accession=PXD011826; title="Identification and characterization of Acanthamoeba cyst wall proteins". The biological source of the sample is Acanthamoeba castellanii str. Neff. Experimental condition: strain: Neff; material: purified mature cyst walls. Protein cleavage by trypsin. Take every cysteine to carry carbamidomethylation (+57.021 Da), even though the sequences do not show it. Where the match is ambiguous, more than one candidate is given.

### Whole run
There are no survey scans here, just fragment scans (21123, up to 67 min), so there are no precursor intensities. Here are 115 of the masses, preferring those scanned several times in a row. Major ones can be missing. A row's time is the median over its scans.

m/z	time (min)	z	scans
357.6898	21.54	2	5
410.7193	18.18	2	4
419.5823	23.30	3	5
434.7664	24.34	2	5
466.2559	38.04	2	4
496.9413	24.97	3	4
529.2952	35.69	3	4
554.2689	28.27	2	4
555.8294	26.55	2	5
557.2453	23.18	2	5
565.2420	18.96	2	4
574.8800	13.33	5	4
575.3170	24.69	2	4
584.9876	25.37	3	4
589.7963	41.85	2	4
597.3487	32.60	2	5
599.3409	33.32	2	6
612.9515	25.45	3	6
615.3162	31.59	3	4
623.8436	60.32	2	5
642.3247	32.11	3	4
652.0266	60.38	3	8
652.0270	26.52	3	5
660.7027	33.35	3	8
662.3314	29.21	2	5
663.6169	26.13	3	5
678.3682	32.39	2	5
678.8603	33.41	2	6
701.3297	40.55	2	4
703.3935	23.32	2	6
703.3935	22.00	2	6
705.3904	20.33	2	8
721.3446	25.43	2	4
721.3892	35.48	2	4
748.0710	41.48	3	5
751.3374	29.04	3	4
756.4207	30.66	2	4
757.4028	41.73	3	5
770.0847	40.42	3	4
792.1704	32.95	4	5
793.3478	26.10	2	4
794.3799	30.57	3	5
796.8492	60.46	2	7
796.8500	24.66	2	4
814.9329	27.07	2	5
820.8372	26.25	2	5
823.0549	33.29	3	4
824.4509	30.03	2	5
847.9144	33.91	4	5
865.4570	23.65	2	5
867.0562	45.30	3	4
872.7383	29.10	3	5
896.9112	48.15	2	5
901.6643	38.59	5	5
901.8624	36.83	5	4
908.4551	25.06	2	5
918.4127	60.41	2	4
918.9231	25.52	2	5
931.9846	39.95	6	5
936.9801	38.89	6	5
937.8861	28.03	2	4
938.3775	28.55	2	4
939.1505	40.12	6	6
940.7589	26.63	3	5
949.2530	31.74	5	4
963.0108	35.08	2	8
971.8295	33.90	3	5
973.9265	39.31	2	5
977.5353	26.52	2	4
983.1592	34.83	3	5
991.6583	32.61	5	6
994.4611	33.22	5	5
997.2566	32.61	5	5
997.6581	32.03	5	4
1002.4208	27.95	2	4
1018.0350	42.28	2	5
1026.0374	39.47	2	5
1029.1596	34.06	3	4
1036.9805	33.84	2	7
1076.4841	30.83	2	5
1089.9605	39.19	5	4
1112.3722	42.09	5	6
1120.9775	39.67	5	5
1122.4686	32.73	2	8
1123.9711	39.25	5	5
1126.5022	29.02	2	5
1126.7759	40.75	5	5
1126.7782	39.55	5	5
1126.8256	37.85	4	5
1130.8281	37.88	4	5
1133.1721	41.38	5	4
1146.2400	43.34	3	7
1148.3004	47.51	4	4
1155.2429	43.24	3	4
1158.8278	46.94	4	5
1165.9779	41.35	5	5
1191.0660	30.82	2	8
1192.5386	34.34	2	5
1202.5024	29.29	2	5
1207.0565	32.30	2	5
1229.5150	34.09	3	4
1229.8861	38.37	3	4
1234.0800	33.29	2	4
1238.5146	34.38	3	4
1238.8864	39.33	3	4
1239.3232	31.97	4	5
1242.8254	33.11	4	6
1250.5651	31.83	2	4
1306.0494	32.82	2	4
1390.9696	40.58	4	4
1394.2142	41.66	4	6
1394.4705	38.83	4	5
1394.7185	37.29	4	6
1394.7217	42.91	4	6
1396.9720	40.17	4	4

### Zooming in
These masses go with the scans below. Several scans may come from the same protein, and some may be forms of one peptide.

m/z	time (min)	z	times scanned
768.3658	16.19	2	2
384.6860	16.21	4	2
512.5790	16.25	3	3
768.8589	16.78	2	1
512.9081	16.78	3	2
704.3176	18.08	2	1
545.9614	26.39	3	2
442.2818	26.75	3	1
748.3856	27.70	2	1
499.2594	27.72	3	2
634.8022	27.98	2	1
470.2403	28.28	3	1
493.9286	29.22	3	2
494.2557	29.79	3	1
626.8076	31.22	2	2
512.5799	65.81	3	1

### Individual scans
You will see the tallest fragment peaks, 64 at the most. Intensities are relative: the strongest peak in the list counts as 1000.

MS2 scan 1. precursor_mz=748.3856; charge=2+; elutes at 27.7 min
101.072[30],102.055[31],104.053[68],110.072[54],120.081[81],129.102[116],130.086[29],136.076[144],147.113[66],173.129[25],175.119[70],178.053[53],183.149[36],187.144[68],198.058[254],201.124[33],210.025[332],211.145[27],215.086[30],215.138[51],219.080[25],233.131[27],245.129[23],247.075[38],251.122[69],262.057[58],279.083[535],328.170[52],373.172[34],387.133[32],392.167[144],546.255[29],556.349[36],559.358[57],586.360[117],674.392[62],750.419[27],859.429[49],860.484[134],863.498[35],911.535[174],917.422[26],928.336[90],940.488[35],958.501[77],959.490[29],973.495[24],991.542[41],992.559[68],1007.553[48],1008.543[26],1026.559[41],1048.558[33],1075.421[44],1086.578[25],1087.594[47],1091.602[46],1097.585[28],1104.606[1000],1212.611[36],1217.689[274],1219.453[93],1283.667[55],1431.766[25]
Suggested sequence: MM(ox)LPFSVDANKVK (moderate); M(ox)MLPFSVDANKVK (very weak)
Protein: Hsp20/alpha crystallin superfamily protein (ACA1_209250, L8GZP5)
Interpreted peaks (top candidate): 104.053 imm. M, 120.081 imm. F, 129.102 y1-H2O, 130.086 y1-NH3, 147.113 y1, 183.149 internal LP-CO, 211.145 internal LP, 215.086 b2-CH4SO, 245.129 internal PF, 279.083 b2, 328.170 b3-CH4SO, 373.172 internal SVDA, 392.167 b3, 546.255 internal PFSVD, 559.358 y5, 860.484 y8, 1007.553 y9, 1104.606 y10, 1217.689 y11

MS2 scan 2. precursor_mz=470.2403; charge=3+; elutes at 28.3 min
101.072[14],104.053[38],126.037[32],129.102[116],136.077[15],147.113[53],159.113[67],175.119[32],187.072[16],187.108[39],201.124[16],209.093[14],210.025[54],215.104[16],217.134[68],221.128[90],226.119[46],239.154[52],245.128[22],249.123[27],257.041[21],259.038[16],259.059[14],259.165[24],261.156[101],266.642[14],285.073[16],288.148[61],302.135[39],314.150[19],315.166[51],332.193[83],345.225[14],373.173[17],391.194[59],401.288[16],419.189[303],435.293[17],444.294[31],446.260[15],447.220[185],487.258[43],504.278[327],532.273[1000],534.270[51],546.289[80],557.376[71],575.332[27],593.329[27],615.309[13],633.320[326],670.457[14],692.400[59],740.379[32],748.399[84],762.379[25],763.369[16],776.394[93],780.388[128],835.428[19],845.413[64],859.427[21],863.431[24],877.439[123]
Suggested sequence: RMMLPFSVDANK (very strong)
Protein: Hsp20/alpha crystallin superfamily protein (ACA1_209250, L8GZP5)
Interpreted peaks: 104.053 imm. M, 129.102 y1-H2O, 147.113 y1, 159.113 internal SV-CO, 187.072 internal DA, 187.108 internal SV, 215.104 internal VD, 217.134 internal PF-CO, 245.128 internal PF, 261.156 y2, 266.642 b4 2+, 288.148 b2, 302.135 internal SVD, 315.166 b5 2+, 332.193 y3, 373.173 internal SVDA, 391.194 a3, 419.189 b3, 447.220 y4, 487.258 y9-NH3 2+, 504.278 a4, 532.273 b4, 546.289 y5, 615.309 y6-H2O, 633.320 y6, 748.399 a6, 762.379 y7-H2O, 763.369 y7-NH3, 776.394 b6, 780.388 y7, 835.428 a7, 845.413 b7-H2O, 859.427 y8-H2O, 863.431 b7, 877.439 y8

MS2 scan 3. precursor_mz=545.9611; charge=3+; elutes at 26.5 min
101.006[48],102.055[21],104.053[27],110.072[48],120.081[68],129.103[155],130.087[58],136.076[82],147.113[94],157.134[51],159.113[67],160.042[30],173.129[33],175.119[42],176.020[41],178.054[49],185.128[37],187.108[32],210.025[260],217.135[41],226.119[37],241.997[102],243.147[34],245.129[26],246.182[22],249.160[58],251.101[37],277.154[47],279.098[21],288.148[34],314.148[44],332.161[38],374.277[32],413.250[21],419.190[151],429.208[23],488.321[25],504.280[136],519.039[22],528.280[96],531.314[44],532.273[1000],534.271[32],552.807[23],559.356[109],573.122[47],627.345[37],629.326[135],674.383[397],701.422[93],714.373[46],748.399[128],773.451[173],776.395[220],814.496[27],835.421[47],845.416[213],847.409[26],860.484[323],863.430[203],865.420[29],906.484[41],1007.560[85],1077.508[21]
Against scan 2, this peptide measures about 227.16 Da heavier. Recurring here: that scan's b2, b3, b4, b6, b7 and y1. Moved by the same mass: scan 2's y2 to 488.321 (y4 here), y3 to 559.356 (y5 here), y4 to 674.383 (y6 here), y5 to 773.451 (y7 here), y6 to 860.484 (y8 here).
Suggested sequence: RMMLPFSVDANKVK (very strong)
Protein: Hsp20/alpha crystallin superfamily protein (ACA1_209250, L8GZP5)
Interpreted peaks: 104.053 imm. M, 120.081 imm. F, 129.103 y1-H2O, 130.087 y1-NH3, 147.113 y1, 159.113 internal SV-CO, 187.108 internal SV, 217.135 internal PF-CO, 243.147 internal NK, 245.129 internal PF, 246.182 y2, 288.148 b2, 314.148 internal PFS-H2O, 332.161 internal PFS, 374.277 y3, 413.250 internal ANKV, 419.190 b3, 429.208 internal DANK, 488.321 y4, 504.280 y9 2+, 532.273 b4, 552.807 y10 2+, 559.356 y5, 629.326 b5, 674.383 y6, 748.399 a6, 773.451 y7, 776.395 b6, 845.416 b7-H2O, 860.484 y8, 863.430 b7, 1007.560 y9

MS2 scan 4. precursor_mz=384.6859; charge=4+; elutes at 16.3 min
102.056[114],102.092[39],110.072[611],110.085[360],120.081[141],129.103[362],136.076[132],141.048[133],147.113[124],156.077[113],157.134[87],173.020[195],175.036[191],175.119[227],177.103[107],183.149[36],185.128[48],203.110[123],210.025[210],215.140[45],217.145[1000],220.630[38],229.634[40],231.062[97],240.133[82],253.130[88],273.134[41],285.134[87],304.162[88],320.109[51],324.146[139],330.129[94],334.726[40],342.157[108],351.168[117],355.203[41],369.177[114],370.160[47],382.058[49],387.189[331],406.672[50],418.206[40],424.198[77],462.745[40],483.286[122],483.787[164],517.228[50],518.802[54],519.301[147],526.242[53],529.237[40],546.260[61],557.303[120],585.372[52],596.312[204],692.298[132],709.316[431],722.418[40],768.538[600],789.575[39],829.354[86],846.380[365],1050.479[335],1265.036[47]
Suggested sequence: KEEVGFHYQNER (very strong)
Protein: Hsp20/alpha crystallin superfamily protein (ACA1_209250, L8GZP5)
Interpreted peaks: 102.056 imm. E, 110.072 imm. H, 120.081 imm. F, 136.076 imm. Y, 175.119 y1, 240.133 b2-H2O, 304.162 y2, 342.157 internal GFH, 369.177 b3-H2O, 370.160 b3-NH3, 387.189 b3, 418.206 y3, 517.228 y8-NH3 2+, 529.237 y4-NH3, 546.260 y4, 692.298 y5-NH3, 709.316 y5, 829.354 y6-NH3, 846.380 y6, 1050.479 y8

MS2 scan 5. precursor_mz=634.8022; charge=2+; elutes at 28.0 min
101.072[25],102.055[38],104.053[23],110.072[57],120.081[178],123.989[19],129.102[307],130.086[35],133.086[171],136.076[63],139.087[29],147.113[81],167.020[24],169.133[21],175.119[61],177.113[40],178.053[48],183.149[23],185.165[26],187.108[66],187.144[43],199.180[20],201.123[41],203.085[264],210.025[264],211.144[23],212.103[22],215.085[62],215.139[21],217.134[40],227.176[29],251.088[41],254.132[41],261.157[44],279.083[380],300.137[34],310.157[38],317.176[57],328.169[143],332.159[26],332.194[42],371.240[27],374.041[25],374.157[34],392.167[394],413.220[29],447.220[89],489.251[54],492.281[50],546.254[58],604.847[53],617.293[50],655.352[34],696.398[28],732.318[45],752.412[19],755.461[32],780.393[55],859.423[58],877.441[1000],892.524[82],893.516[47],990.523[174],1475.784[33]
Compared with scan 2, this peptide measures about 140.11 Da lighter. The peaks in common include scan 2's y1, y2, y3, y4, y7 and y8. Shifted by that mass: scan 2's b3 to 279.083 (b2 here), b4 to 392.167 (b3 here).
Suggested sequence: M(ox)MLPFSVDANK (moderate); MM(ox)LPFSVDANK (very weak)
Protein: Hsp20/alpha crystallin superfamily protein (ACA1_209250, L8GZP5)
Interpreted peaks (top candidate): 104.053 imm. M, 120.081 imm. F, 129.102 y1-H2O, 130.086 y1-NH3, 147.113 y1, 183.149 internal LP-CO, 187.108 internal SV, 211.144 internal LP, 215.085 b2-CH4SO, 251.088 a2, 261.157 y2, 279.083 b2, 328.169 b3-CH4SO, 332.159 internal PFS, 332.194 y3, 374.157 b3-H2O, 392.167 b3, 447.220 y4, 489.251 internal MLPF, 546.254 internal PFSVD, 617.293 internal PFSVDA, 780.393 y7, 859.423 y8-H2O, 877.441 y8, 990.523 y9

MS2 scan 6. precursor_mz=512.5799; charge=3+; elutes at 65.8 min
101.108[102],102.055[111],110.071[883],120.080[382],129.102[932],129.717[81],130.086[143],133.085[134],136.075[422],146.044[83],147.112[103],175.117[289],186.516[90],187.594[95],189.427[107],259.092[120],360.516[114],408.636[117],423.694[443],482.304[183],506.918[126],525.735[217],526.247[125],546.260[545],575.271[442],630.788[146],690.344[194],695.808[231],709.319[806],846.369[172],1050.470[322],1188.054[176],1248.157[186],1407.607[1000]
Same neutral mass as scan 4, in a different charge state, but 50 min later. Shared peaks include scan 4's y1, y4, y5, y6 and y8.
Suggested sequence: KEEVGFHYQNER (very strong)
Protein: Hsp20/alpha crystallin superfamily protein (ACA1_209250, L8GZP5)
Interpreted peaks: 101.108 a1, 102.055 imm. E, 110.071 imm. H, 120.080 imm. F, 136.075 imm. Y, 175.117 y1, 259.092 internal EE, 423.694 y6 2+, 525.735 y8 2+, 526.247 b5-NH3, 546.260 y4, 575.271 y9 2+, 630.788 y10-H2O 2+, 690.344 b6, 695.808 y11-NH3 2+, 709.319 y5, 846.369 y6, 1050.470 y8, 1407.607 y11

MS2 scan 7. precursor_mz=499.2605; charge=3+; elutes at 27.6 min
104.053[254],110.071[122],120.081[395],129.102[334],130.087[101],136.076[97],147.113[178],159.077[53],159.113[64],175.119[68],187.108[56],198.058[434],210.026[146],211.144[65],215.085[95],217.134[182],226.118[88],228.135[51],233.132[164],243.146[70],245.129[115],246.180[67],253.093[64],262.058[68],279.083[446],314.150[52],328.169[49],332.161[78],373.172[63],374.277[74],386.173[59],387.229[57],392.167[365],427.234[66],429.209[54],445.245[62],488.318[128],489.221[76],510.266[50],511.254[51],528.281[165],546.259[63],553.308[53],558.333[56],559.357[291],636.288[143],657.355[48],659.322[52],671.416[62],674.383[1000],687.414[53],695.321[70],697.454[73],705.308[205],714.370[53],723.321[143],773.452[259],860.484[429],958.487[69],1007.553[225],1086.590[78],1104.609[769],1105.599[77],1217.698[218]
Against scan 3, the neutral mass is about 140.10 Da lighter. The peaks in common include scan 3's y2, y3, y4, y5, y6, y7, y8 and y9. Shifted by that mass: that scan's b3 to 279.083 (b2 here), b4 to 392.167 (b3 here), b5 to 489.221 (b4 here), b6 to 636.288 (b5 here), b7 to 723.321 (b6 here).
Suggested sequence: M(ox)MLPFSVDANKVK (moderate); MM(ox)LPFSVDANKVK (very weak)
Protein: Hsp20/alpha crystallin superfamily protein (ACA1_209250, L8GZP5)
Interpreted peaks (top candidate): 104.053 imm. M, 120.081 imm. F, 129.102 y1-H2O, 130.087 y1-NH3, 147.113 y1, 159.113 internal SV-CO, 187.108 internal SV, 211.144 internal LP, 215.085 b2-CH4SO, 217.134 internal PF-CO, 243.146 internal NK, 245.129 internal PF, 246.180 y2, 279.083 b2, 314.150 internal PFS-H2O, 328.169 b3-CH4SO, 332.161 internal PFS, 373.172 internal SVDA, 374.277 y3, 387.229 y7 2+, 392.167 b3, 429.209 internal DANK, 445.245 internal LPFS, 488.318 y4, 489.221 b4, 546.259 internal PFSVD, 559.357 y5, 636.288 b5, 657.355 y6-NH3, 659.322 b6-CH4SO, 674.383 y6, 705.308 b6-H2O, 723.321 b6, 773.452 y7, 860.484 y8, 1007.553 y9, 1086.590 y10-H2O, 1104.609 y10, 1217.698 y11

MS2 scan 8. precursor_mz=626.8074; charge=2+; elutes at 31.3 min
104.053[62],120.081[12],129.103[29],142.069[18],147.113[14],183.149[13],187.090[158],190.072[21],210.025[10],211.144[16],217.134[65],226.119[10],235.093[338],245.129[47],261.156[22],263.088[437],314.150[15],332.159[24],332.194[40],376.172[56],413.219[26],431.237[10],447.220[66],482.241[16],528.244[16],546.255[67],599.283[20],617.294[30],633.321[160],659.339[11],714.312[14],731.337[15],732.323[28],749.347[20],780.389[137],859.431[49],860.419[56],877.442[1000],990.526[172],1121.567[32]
Compared with scan 2, the neutral mass is about 156.10 Da lighter. The peaks in common include scan 2's y1, y2, y3, y4, y6, y7 and y8. Moved by the same mass: scan 2's b3 to 263.088 (b2 here), b4 to 376.172 (b3 here).
Suggested sequence: MMLPFSVDANK (very strong)
Protein: Hsp20/alpha crystallin superfamily protein (ACA1_209250, L8GZP5)
Interpreted peaks: 104.053 imm. M, 120.081 imm. F, 129.103 y1-H2O, 147.113 y1, 183.149 internal LP-CO, 211.144 internal LP, 217.134 internal PF-CO, 235.093 a2, 245.129 internal PF, 261.156 y2, 263.088 b2, 314.150 internal PFS-H2O, 332.159 internal PFS, 332.194 y3, 376.172 b3, 447.220 y4, 546.255 internal PFSVD, 617.294 internal PFSVDA, 633.321 y6, 780.389 y7, 859.431 y8-H2O, 860.419 y8-NH3, 877.442 y8, 990.526 y9, 1121.567 y10

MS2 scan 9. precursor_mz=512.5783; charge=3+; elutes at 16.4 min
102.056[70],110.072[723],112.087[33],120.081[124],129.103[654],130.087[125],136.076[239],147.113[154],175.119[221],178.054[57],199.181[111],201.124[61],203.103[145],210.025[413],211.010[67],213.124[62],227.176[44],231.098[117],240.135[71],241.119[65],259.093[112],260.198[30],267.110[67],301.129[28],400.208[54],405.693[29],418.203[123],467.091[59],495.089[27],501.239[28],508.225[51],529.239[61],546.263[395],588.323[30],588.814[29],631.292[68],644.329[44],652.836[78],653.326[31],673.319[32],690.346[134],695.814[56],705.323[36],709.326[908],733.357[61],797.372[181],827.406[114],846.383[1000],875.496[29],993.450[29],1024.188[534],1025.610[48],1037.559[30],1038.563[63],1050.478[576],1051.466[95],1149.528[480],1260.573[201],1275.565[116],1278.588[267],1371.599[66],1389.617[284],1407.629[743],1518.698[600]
Same neutral mass as scan 4, at another charge and at about the same time. Recurring here: that scan's y1, y3, y4, y5, y6 and y8.
Suggested sequence: KEEVGFHYQNER (very strong)
Protein: Hsp20/alpha crystallin superfamily protein (ACA1_209250, L8GZP5)
Interpreted peaks: 102.056 imm. E, 110.072 imm. H, 112.087 imm. R-NH3, 120.081 imm. F, 136.076 imm. Y, 175.119 y1, 231.098 internal EE-CO, 240.135 b2-H2O, 241.119 b2-NH3, 259.093 internal EE, 301.129 internal HY, 405.693 b7-NH3 2+, 418.203 y3, 529.239 y4-NH3, 546.263 y4, 673.319 b6-NH3, 690.346 b6, 709.326 y5, 827.406 b7, 846.383 y6, 993.450 y7, 1050.478 y8, 1260.573 y10-H2O, 1278.588 y10, 1389.617 y11-H2O, 1407.629 y11

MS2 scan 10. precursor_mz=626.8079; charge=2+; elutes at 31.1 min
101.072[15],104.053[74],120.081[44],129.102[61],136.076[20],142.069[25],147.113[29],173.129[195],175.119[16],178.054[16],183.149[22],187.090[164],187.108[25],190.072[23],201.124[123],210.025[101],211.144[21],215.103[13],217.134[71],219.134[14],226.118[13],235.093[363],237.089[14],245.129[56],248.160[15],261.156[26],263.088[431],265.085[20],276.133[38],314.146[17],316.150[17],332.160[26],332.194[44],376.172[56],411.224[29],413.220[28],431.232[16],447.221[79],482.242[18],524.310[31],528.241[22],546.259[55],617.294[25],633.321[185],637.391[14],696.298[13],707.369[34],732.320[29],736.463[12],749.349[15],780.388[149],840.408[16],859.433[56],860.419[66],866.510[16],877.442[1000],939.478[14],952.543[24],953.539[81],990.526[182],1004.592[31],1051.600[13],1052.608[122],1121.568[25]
The same precursor as scan 8 and at about the same time. The peaks in common include scan 8's y2, y3, y4, y6, y7, y8, y9 and y10.
Suggested sequence: MMLPFSVDANK (very strong)
Protein: Hsp20/alpha crystallin superfamily protein (ACA1_209250, L8GZP5)
Interpreted peaks: 104.053 imm. M, 120.081 imm. F, 129.102 y1-H2O, 147.113 y1, 183.149 internal LP-CO, 187.108 internal SV, 211.144 internal LP, 215.103 internal VD, 217.134 internal PF-CO, 235.093 a2, 245.129 internal PF, 261.156 y2, 263.088 b2, 332.160 internal PFS, 332.194 y3, 376.172 b3, 431.232 internal PFSV, 447.221 y4, 546.259 internal PFSVD, 617.294 internal PFSVDA, 633.321 y6, 780.388 y7, 859.433 y8-H2O, 860.419 y8-NH3, 877.442 y8, 990.526 y9, 1121.568 y10

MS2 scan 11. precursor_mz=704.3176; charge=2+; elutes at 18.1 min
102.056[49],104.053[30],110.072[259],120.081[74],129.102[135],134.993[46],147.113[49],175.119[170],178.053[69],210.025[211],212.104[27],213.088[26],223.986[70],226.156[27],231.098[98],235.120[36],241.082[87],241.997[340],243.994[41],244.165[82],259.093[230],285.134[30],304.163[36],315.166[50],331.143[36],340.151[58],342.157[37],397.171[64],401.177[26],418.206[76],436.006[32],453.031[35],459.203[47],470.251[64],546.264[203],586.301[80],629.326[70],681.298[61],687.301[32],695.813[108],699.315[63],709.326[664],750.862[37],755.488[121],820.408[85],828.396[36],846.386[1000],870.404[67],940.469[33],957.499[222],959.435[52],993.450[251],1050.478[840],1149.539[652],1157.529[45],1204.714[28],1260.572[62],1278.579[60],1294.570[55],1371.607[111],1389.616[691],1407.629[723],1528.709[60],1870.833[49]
Compared with scan 9, the neutral mass is about 128.09 Da lighter. Recurring here: scan 9's y1, y3, y4, y5, y6, y7, y8 and y10. Moved by the same mass: that scan's b7 to 699.315 (b6 here).
Suggested sequence: EEVGFHYQNER (very strong)
Protein: Hsp20/alpha crystallin superfamily protein (ACA1_209250, L8GZP5)
Interpreted peaks: 102.056 a1, 110.072 imm. H, 120.081 imm. F, 175.119 y1, 231.098 a2, 241.082 b2-H2O, 259.093 b2, 285.134 internal FH, 304.163 y2, 340.151 b3-H2O, 342.157 internal GFH, 397.171 b4-H2O, 401.177 y3-NH3, 418.206 y3, 546.264 y4, 681.298 b6-H2O, 695.813 parent-NH3 2+, 699.315 b6, 709.326 y5, 846.386 y6, 993.450 y7, 1050.478 y8, 1149.539 y9, 1260.572 y10-H2O, 1278.579 y10, 1407.629 parent

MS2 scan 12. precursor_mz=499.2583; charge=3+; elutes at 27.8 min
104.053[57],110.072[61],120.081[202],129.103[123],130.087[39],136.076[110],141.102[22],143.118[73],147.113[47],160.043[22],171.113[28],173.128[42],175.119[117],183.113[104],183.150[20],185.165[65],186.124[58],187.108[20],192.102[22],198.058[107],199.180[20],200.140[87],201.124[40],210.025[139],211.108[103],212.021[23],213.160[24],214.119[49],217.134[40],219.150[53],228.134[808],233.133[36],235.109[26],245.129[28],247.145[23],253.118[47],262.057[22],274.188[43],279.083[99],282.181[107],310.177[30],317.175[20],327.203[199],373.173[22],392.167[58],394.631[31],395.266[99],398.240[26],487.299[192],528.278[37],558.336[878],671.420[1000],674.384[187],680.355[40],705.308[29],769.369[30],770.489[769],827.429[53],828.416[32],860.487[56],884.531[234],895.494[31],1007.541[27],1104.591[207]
Against scan 3, the neutral mass is about 140.11 Da lighter. The peaks in common include that scan's y1, y6 and y8. Shifted by that mass: that scan's b3 to 279.083 (b2 here), b4 to 392.167 (b3 here).
Suggested sequence: MM(ox)LPFSVDANKVK (weak); M(ox)MLPFSVDANKVK (weak)
Protein: Hsp20/alpha crystallin superfamily protein (ACA1_209250, L8GZP5)
Interpreted peaks (top candidate): 104.053 imm. M, 120.081 imm. F, 129.103 y1-H2O, 130.087 y1-NH3, 147.113 y1, 279.083 b2, 392.167 b3, 674.384 y6, 705.308 b6-H2O, 860.487 y8

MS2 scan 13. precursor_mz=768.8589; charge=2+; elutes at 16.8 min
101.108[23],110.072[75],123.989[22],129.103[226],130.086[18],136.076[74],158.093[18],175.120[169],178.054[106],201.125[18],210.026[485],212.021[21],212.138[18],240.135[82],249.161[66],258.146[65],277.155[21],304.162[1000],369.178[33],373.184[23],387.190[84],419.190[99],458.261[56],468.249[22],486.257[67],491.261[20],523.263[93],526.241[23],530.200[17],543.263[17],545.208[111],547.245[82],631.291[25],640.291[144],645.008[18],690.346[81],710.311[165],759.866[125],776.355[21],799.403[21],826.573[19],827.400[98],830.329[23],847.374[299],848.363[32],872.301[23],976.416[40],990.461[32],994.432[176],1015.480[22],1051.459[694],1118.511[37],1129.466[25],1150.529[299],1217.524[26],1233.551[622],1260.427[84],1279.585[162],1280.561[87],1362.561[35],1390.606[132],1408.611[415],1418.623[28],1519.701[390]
Relative to scan 6, the neutral mass is about 0.99 Da heavier. Shared peaks include that scan's b6 and y1. Moved by the same mass: scan 6's y4 to 547.245, y5 to 710.311, y6 to 847.374, y8 to 1051.459, y11 to 1408.611.
Suggested sequence: KEEVGFHYQN(deam)ER (very strong)
Protein: Hsp20/alpha crystallin superfamily protein (ACA1_209250, L8GZP5)
Interpreted peaks: 101.108 a1, 110.072 imm. H, 136.076 imm. Y, 158.093 y1-NH3, 175.120 y1, 240.135 b2-H2O, 258.146 b2, 304.162 y2, 369.178 b3-H2O, 387.190 b3, 419.190 y3, 458.261 a4, 468.249 b4-H2O, 486.257 b4, 526.241 y8 2+, 547.245 y4, 631.291 y10-H2O 2+, 640.291 y10 2+, 690.346 b6, 710.311 y5, 759.866 parent-H2O 2+, 827.400 b7, 830.329 y6-NH3, 847.374 y6, 976.416 y7-H2O, 990.461 b8, 994.432 y7, 1051.459 y8, 1118.511 b9, 1150.529 y9, 1233.551 b10, 1279.585 y10, 1390.606 y11-H2O, 1408.611 y11

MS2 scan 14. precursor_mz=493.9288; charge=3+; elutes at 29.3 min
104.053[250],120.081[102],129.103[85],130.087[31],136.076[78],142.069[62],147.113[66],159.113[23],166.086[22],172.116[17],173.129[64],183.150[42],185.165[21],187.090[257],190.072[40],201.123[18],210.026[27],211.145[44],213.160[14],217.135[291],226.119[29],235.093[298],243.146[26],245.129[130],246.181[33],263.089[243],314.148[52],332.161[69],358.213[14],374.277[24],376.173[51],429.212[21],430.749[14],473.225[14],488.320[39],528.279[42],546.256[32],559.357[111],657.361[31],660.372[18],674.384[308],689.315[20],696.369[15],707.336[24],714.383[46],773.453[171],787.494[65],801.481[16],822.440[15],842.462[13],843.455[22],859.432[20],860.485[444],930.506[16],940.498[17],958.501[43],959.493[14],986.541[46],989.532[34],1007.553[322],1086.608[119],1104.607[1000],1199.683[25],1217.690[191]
Compared with scan 3, the neutral mass is about 156.10 Da lighter. Recurring here: scan 3's y2, y3, y4, y5, y6, y7, y8 and y9. Shifted by that mass: scan 3's b3 to 263.089 (b2 here), b4 to 376.173 (b3 here), b5 to 473.225 (b4 here).
Suggested sequence: MMLPFSVDANKVK (very strong)
Protein: Hsp20/alpha crystallin superfamily protein (ACA1_209250, L8GZP5)
Interpreted peaks: 104.053 imm. M, 120.081 imm. F, 129.103 y1-H2O, 130.087 y1-NH3, 147.113 y1, 183.150 internal LP-CO, 211.145 internal LP, 217.135 internal PF-CO, 235.093 a2, 243.146 internal NK, 245.129 internal PF, 246.181 y2, 263.089 b2, 314.148 internal PFS-H2O, 332.161 internal PFS, 358.213 internal LPF, 374.277 y3, 376.173 b3, 429.212 internal DANK, 430.749 y8 2+, 473.225 b4, 488.320 y4, 546.256 internal PFSVD, 559.357 y5, 657.361 y6-NH3, 674.384 y6, 689.315 b6-H2O, 773.453 y7, 843.455 y8-NH3, 860.485 y8, 1007.553 y9, 1104.607 y10, 1199.683 y11-H2O, 1217.690 y11

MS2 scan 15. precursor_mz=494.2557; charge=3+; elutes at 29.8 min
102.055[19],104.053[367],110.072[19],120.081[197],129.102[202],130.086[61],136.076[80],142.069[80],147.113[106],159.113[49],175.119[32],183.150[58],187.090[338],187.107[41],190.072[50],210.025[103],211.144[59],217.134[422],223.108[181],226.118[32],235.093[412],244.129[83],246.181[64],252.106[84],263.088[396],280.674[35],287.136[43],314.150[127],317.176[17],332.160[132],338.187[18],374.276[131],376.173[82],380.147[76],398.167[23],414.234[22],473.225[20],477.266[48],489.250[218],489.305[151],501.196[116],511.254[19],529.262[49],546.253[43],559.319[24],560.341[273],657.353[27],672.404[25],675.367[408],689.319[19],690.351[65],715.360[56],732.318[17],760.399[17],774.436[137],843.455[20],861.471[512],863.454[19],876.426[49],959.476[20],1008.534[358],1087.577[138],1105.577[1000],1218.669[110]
Compared with scan 14, this peptide measures about 0.98 Da heavier. The peaks in common include that scan's b2, b3, b4, y1, y2 and y3. Moved by the same mass: that scan's y4 to 489.305, y5 to 560.341, y6 to 675.367, y7 to 774.436, y8 to 861.471.
Suggested sequence: MMLPFSVDAN(deam)KVK (very strong)
Protein: Hsp20/alpha crystallin superfamily protein (ACA1_209250, L8GZP5)
Interpreted peaks: 104.053 imm. M, 120.081 imm. F, 129.102 y1-H2O, 130.086 y1-NH3, 147.113 y1, 159.113 internal SV-CO, 183.150 internal LP-CO, 187.107 internal SV, 211.144 internal LP, 235.093 a2, 244.129 internal N(deam)K, 246.181 y2, 263.088 b2, 280.674 y5 2+, 314.150 internal PFS-H2O, 332.160 internal PFS, 338.187 y6 2+, 374.276 y3, 376.173 b3, 414.234 internal AN(deam)KV, 473.225 b4, 489.250 internal MLPF, 489.305 y4, 546.253 internal PFSVD, 560.341 y5, 657.353 y6-H2O, 675.367 y6, 689.319 b6-H2O, 774.436 y7, 843.455 y8-H2O, 861.471 y8, 1008.534 y9, 1087.577 y10-H2O, 1218.669 y11

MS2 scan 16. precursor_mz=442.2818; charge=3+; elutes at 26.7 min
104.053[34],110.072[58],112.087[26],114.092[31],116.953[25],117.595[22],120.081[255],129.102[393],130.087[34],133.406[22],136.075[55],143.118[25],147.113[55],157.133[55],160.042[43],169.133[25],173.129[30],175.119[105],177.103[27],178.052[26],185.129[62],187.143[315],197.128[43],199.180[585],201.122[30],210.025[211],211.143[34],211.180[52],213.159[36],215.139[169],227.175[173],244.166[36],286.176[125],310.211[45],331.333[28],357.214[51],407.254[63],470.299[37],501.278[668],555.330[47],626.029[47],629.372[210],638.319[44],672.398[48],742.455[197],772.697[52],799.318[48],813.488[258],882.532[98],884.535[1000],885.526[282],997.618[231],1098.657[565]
Suggested sequence: ILTLAALKPQTR (very strong)
Protein: Hsp20/alpha crystallin superfamily protein (ACA1_209250, L8GZP5)
Interpreted peaks: 112.087 imm. R-NH3, 157.133 internal LA-CO, 175.119 y1, 185.129 internal LA, 187.143 internal LT-CO, 197.128 internal LT-H2O, 199.180 a2, 215.139 internal LT, 227.175 b2, 286.176 internal TLA, 310.211 b3-H2O, 357.214 internal TLAA, 407.254 y7 2+, 501.278 y4, 629.372 y5, 742.455 y6, 813.488 y7, 884.535 y8, 997.618 y9, 1098.657 y10

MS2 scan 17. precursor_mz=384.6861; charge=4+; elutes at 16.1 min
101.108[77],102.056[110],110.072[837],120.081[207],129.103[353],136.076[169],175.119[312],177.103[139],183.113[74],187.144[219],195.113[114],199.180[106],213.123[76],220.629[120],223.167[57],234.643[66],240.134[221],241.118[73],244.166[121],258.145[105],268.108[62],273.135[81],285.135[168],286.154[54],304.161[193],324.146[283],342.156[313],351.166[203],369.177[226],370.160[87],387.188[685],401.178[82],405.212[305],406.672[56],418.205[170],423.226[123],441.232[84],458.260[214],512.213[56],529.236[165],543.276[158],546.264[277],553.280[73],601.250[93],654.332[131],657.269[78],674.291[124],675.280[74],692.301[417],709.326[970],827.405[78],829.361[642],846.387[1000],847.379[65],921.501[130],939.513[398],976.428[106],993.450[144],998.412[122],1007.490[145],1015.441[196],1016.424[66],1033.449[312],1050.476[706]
Same precursor as scan 4 and at about the same time. Shared peaks include scan 4's b3, y1, y2, y3, y4, y5, y6 and y8.
Suggested sequence: KEEVGFHYQNER (very strong)
Protein: Hsp20/alpha crystallin superfamily protein (ACA1_209250, L8GZP5)
Interpreted peaks: 101.108 a1, 102.056 imm. E, 110.072 imm. H, 120.081 imm. F, 136.076 imm. Y, 175.119 y1, 240.134 b2-H2O, 241.118 b2-NH3, 258.145 b2, 285.135 internal FH, 286.154 y2-H2O, 304.161 y2, 342.156 internal GFH, 369.177 b3-H2O, 370.160 b3-NH3, 387.188 b3, 401.178 y3-NH3, 418.205 y3, 529.236 y4-NH3, 543.276 b5, 546.264 y4, 692.301 y5-NH3, 709.326 y5, 827.405 b7, 829.361 y6-NH3, 846.387 y6, 976.428 y7-NH3, 993.450 y7, 1033.449 y8-NH3, 1050.476 y8

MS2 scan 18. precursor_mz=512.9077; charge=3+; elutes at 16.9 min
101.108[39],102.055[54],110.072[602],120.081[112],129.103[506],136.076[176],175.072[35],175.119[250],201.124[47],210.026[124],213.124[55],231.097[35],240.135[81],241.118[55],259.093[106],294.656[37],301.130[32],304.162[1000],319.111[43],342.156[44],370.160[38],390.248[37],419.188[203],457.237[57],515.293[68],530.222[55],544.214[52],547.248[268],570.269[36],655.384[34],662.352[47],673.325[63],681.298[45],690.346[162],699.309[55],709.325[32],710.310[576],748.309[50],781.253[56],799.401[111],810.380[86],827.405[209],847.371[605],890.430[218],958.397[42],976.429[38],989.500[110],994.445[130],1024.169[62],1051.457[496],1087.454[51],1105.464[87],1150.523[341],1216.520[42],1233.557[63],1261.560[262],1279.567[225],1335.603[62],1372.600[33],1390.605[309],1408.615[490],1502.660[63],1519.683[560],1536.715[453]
Same neutral mass as scan 13, in a different charge state and at about the same time. The peaks in common include that scan's y4, y5, y6, y7, y8, y9, y10 and y11.
Suggested sequence: KEEVGFHYQN(deam)ER (very strong)
Protein: Hsp20/alpha crystallin superfamily protein (ACA1_209250, L8GZP5)
Interpreted peaks: 101.108 a1, 102.055 imm. E, 110.072 imm. H, 120.081 imm. F, 136.076 imm. Y, 175.119 y1, 231.097 internal EE-CO, 240.135 b2-H2O, 241.118 b2-NH3, 259.093 internal EE, 301.130 internal HY, 304.162 y2, 342.156 internal GFH, 370.160 b3-NH3, 419.188 y3, 530.222 y4-NH3, 544.214 internal HYQN(deam), 547.248 y4, 662.352 a6, 673.325 b6-NH3, 690.346 b6, 710.310 y5, 810.380 b7-NH3, 827.405 b7, 847.371 y6, 976.429 y7-H2O, 994.445 y7, 1051.457 y8, 1150.523 y9, 1216.520 b10-NH3, 1233.557 b10, 1261.560 y10-H2O, 1279.567 y10, 1390.605 y11-H2O, 1408.615 y11, 1536.715 parent

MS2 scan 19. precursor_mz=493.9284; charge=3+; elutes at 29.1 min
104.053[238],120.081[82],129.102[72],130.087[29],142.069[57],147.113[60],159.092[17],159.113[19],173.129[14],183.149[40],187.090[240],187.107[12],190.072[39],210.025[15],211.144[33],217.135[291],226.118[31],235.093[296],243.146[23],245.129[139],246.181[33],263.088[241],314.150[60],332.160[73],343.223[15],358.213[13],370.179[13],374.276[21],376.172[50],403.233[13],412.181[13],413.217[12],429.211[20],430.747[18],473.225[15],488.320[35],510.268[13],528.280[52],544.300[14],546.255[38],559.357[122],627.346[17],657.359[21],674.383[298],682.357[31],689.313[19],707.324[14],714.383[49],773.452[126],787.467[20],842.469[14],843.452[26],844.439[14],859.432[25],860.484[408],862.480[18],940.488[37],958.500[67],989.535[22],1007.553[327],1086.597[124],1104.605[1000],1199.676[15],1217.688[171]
Same precursor as scan 14 and at about the same time. Recurring here: that scan's y5, y6, y7, y8, y8 2+, y9, y10 and y11.
Suggested sequence: MMLPFSVDANKVK (very strong)
Protein: Hsp20/alpha crystallin superfamily protein (ACA1_209250, L8GZP5)
Interpreted peaks: 104.053 imm. M, 120.081 imm. F, 129.102 y1-H2O, 130.087 y1-NH3, 147.113 y1, 159.113 internal SV-CO, 183.149 internal LP-CO, 187.107 internal SV, 211.144 internal LP, 217.135 internal PF-CO, 235.093 a2, 243.146 internal NK, 245.129 internal PF, 246.181 y2, 263.088 b2, 314.150 internal PFS-H2O, 332.160 internal PFS, 358.213 internal LPF, 374.276 y3, 376.172 b3, 429.211 internal DANK, 430.747 y8 2+, 473.225 b4, 488.320 y4, 546.255 internal PFSVD, 559.357 y5, 657.359 y6-NH3, 674.383 y6, 689.313 b6-H2O, 707.324 b6, 773.452 y7, 842.469 y8-H2O, 843.452 y8-NH3, 860.484 y8, 989.535 y9-H2O, 1007.553 y9, 1086.597 y10-H2O, 1104.605 y10, 1199.676 y11-H2O, 1217.688 y11

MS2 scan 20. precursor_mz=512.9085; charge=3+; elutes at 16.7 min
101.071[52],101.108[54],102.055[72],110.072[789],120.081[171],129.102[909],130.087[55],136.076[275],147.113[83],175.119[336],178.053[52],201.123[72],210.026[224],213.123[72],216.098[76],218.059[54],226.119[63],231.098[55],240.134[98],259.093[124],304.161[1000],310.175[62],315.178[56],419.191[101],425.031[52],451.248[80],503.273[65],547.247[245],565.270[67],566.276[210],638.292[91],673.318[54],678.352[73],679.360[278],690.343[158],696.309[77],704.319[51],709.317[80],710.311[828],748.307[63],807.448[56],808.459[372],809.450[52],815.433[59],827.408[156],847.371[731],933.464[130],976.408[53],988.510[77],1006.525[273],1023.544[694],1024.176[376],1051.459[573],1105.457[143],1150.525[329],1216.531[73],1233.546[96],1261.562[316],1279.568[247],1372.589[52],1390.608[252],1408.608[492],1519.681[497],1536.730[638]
The same neutral mass as scan 13, in a different charge state and at about the same time. Shared peaks include scan 13's y3, y4, y5, y6, y8, y9, y10 and y11.
Suggested sequence: KEEVGFHYQN(deam)ER (very strong)
Protein: Hsp20/alpha crystallin superfamily protein (ACA1_209250, L8GZP5)
Interpreted peaks: 101.071 imm. Q, 101.108 a1, 102.055 imm. E, 110.072 imm. H, 120.081 imm. F, 136.076 imm. Y, 175.119 y1, 231.098 internal EE-CO, 240.134 b2-H2O, 259.093 internal EE, 304.161 y2, 419.191 y3, 547.247 y4, 673.318 b6-NH3, 690.343 b6, 710.311 y5, 827.408 b7, 847.371 y6, 1051.459 y8, 1150.525 y9, 1216.531 b10-NH3, 1233.546 b10, 1261.562 y10-H2O, 1279.568 y10, 1390.608 y11-H2O, 1408.608 y11

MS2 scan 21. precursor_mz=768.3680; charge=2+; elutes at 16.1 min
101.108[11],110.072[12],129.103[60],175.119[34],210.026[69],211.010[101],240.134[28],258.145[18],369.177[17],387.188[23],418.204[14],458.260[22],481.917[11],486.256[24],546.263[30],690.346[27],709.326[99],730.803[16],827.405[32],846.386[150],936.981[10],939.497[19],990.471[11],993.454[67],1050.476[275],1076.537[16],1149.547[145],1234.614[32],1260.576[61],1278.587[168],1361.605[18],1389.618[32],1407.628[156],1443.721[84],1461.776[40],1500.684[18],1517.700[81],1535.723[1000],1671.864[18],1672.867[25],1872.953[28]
Same neutral mass as scan 6, in a different charge state, but 50 min earlier. The peaks in common include that scan's b6, y1, y4, y5, y6, y8 and y11.
Suggested sequence: KEEVGFHYQNER (very strong)
Protein: Hsp20/alpha crystallin superfamily protein (ACA1_209250, L8GZP5)
Interpreted peaks: 101.108 a1, 110.072 imm. H, 175.119 y1, 240.134 b2-H2O, 258.145 b2, 369.177 b3-H2O, 387.188 b3, 418.204 y3, 458.260 a4, 486.256 b4, 546.263 y4, 690.346 b6, 709.326 y5, 827.405 b7, 846.386 y6, 990.471 b8, 993.454 y7, 1050.476 y8, 1149.547 y9, 1260.576 y10-H2O, 1278.587 y10, 1361.605 b11, 1389.618 y11-H2O, 1407.628 y11, 1535.723 parent

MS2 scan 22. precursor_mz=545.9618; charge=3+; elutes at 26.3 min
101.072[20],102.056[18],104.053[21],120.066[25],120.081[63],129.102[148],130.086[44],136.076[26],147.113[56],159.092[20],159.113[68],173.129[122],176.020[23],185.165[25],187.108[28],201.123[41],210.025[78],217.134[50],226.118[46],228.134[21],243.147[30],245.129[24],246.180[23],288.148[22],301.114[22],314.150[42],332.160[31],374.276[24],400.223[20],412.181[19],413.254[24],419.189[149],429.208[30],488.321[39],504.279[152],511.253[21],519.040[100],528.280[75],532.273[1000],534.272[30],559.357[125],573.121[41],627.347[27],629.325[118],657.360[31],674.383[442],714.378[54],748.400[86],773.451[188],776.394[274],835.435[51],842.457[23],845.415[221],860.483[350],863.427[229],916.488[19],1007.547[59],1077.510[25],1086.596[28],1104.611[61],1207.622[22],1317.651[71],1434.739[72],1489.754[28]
Same precursor as scan 3 and at about the same time. The peaks in common include scan 3's y3, y4, y5, y6, y7, y8, y9 and y9 2+.
Suggested sequence: RMMLPFSVDANKVK (very strong)
Protein: Hsp20/alpha crystallin superfamily protein (ACA1_209250, L8GZP5)
Interpreted peaks: 104.053 imm. M, 120.081 imm. F, 129.102 y1-H2O, 130.086 y1-NH3, 147.113 y1, 159.113 internal SV-CO, 187.108 internal SV, 217.134 internal PF-CO, 243.147 internal NK, 245.129 internal PF, 246.180 y2, 288.148 b2, 301.114 internal DAN, 314.150 internal PFS-H2O, 332.160 internal PFS, 374.276 y3, 413.254 internal ANKV, 419.189 b3, 429.208 internal DANK, 488.321 y4, 504.279 y9 2+, 532.273 b4, 559.357 y5, 629.325 b5, 657.360 y6-NH3, 674.383 y6, 748.400 a6, 773.451 y7, 776.394 b6, 835.435 a7, 845.415 b7-H2O, 860.483 y8, 863.427 b7, 1007.547 y9, 1086.596 y10-H2O, 1104.611 y10, 1489.754 b13

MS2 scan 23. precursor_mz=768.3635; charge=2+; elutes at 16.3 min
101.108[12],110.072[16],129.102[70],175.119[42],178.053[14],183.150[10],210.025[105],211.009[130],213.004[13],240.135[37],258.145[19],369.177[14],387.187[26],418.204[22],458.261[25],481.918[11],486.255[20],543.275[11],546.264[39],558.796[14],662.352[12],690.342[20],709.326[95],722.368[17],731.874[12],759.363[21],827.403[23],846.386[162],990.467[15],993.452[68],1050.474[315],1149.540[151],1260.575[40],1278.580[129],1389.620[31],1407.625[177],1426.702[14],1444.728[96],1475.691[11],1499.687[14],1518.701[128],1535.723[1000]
The same neutral mass as scan 9, at another charge and at about the same time. The peaks in common include scan 9's y3, y4, y5, y6, y7, y8, y10 and y11.
Suggested sequence: KEEVGFHYQNER (very strong)
Protein: Hsp20/alpha crystallin superfamily protein (ACA1_209250, L8GZP5)
Interpreted peaks: 101.108 a1, 110.072 imm. H, 175.119 y1, 240.135 b2-H2O, 258.145 b2, 369.177 b3-H2O, 387.187 b3, 418.204 y3, 458.261 a4, 486.255 b4, 543.275 b5, 546.264 y4, 662.352 a6, 690.342 b6, 709.326 y5, 759.363 parent-H2O 2+, 827.403 b7, 846.386 y6, 990.467 b8, 993.452 y7, 1050.474 y8, 1149.540 y9, 1260.575 y10-H2O, 1278.580 y10, 1389.620 y11-H2O, 1407.625 y11, 1535.723 parent

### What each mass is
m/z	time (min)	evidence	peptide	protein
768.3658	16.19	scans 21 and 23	KEEVGFHYQNER	Hsp20/alpha crystallin superfamily protein (L8GZP5)
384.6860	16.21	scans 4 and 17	KEEVGFHYQNER	Hsp20/alpha crystallin superfamily protein (L8GZP5)
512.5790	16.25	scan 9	KEEVGFHYQNER	Hsp20/alpha crystallin superfamily protein (L8GZP5)
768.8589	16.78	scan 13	KEEVGFHYQN(deam)ER	Hsp20/alpha crystallin superfamily protein (L8GZP5)
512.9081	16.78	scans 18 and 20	KEEVGFHYQN(deam)ER	Hsp20/alpha crystallin superfamily protein (L8GZP5)
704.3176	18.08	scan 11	EEVGFHYQNER	Hsp20/alpha crystallin superfamily protein (L8GZP5)
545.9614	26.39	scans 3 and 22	RMMLPFSVDANKVK	Hsp20/alpha crystallin superfamily protein (L8GZP5)
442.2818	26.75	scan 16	ILTLAALKPQTR	Hsp20/alpha crystallin superfamily protein (L8GZP5)
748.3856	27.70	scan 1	MM(ox)LPFSVDANKVK (site uncertain)	Hsp20/alpha crystallin superfamily protein (L8GZP5)
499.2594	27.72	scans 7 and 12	M(ox)MLPFSVDANKVK (site uncertain)	Hsp20/alpha crystallin superfamily protein (L8GZP5)
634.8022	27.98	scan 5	M(ox)MLPFSVDANK (site uncertain)	Hsp20/alpha crystallin superfamily protein (L8GZP5)
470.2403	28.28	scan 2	RMMLPFSVDANK	Hsp20/alpha crystallin superfamily protein (L8GZP5)
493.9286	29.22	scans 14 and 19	MMLPFSVDANKVK	Hsp20/alpha crystallin superfamily protein (L8GZP5)
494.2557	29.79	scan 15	MMLPFSVDAN(deam)KVK	Hsp20/alpha crystallin superfamily protein (L8GZP5)
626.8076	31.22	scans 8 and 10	MMLPFSVDANK	Hsp20/alpha crystallin superfamily protein (L8GZP5)
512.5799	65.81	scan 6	KEEVGFHYQNER	Hsp20/alpha crystallin superfamily protein (L8GZP5)

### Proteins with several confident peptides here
- Scans 1, 2, 3, 4, 5, 6, 7, 8, 9, 10, 11, 12, 13, 14, 15, 16, 17, 18, 19, 20, 21, 22 and 23: 7 peptides of Hsp20/alpha crystallin superfamily protein (ACA1_209250, L8GZP5). These scans cover residues 305-328 and 336-349 of its 414 residues.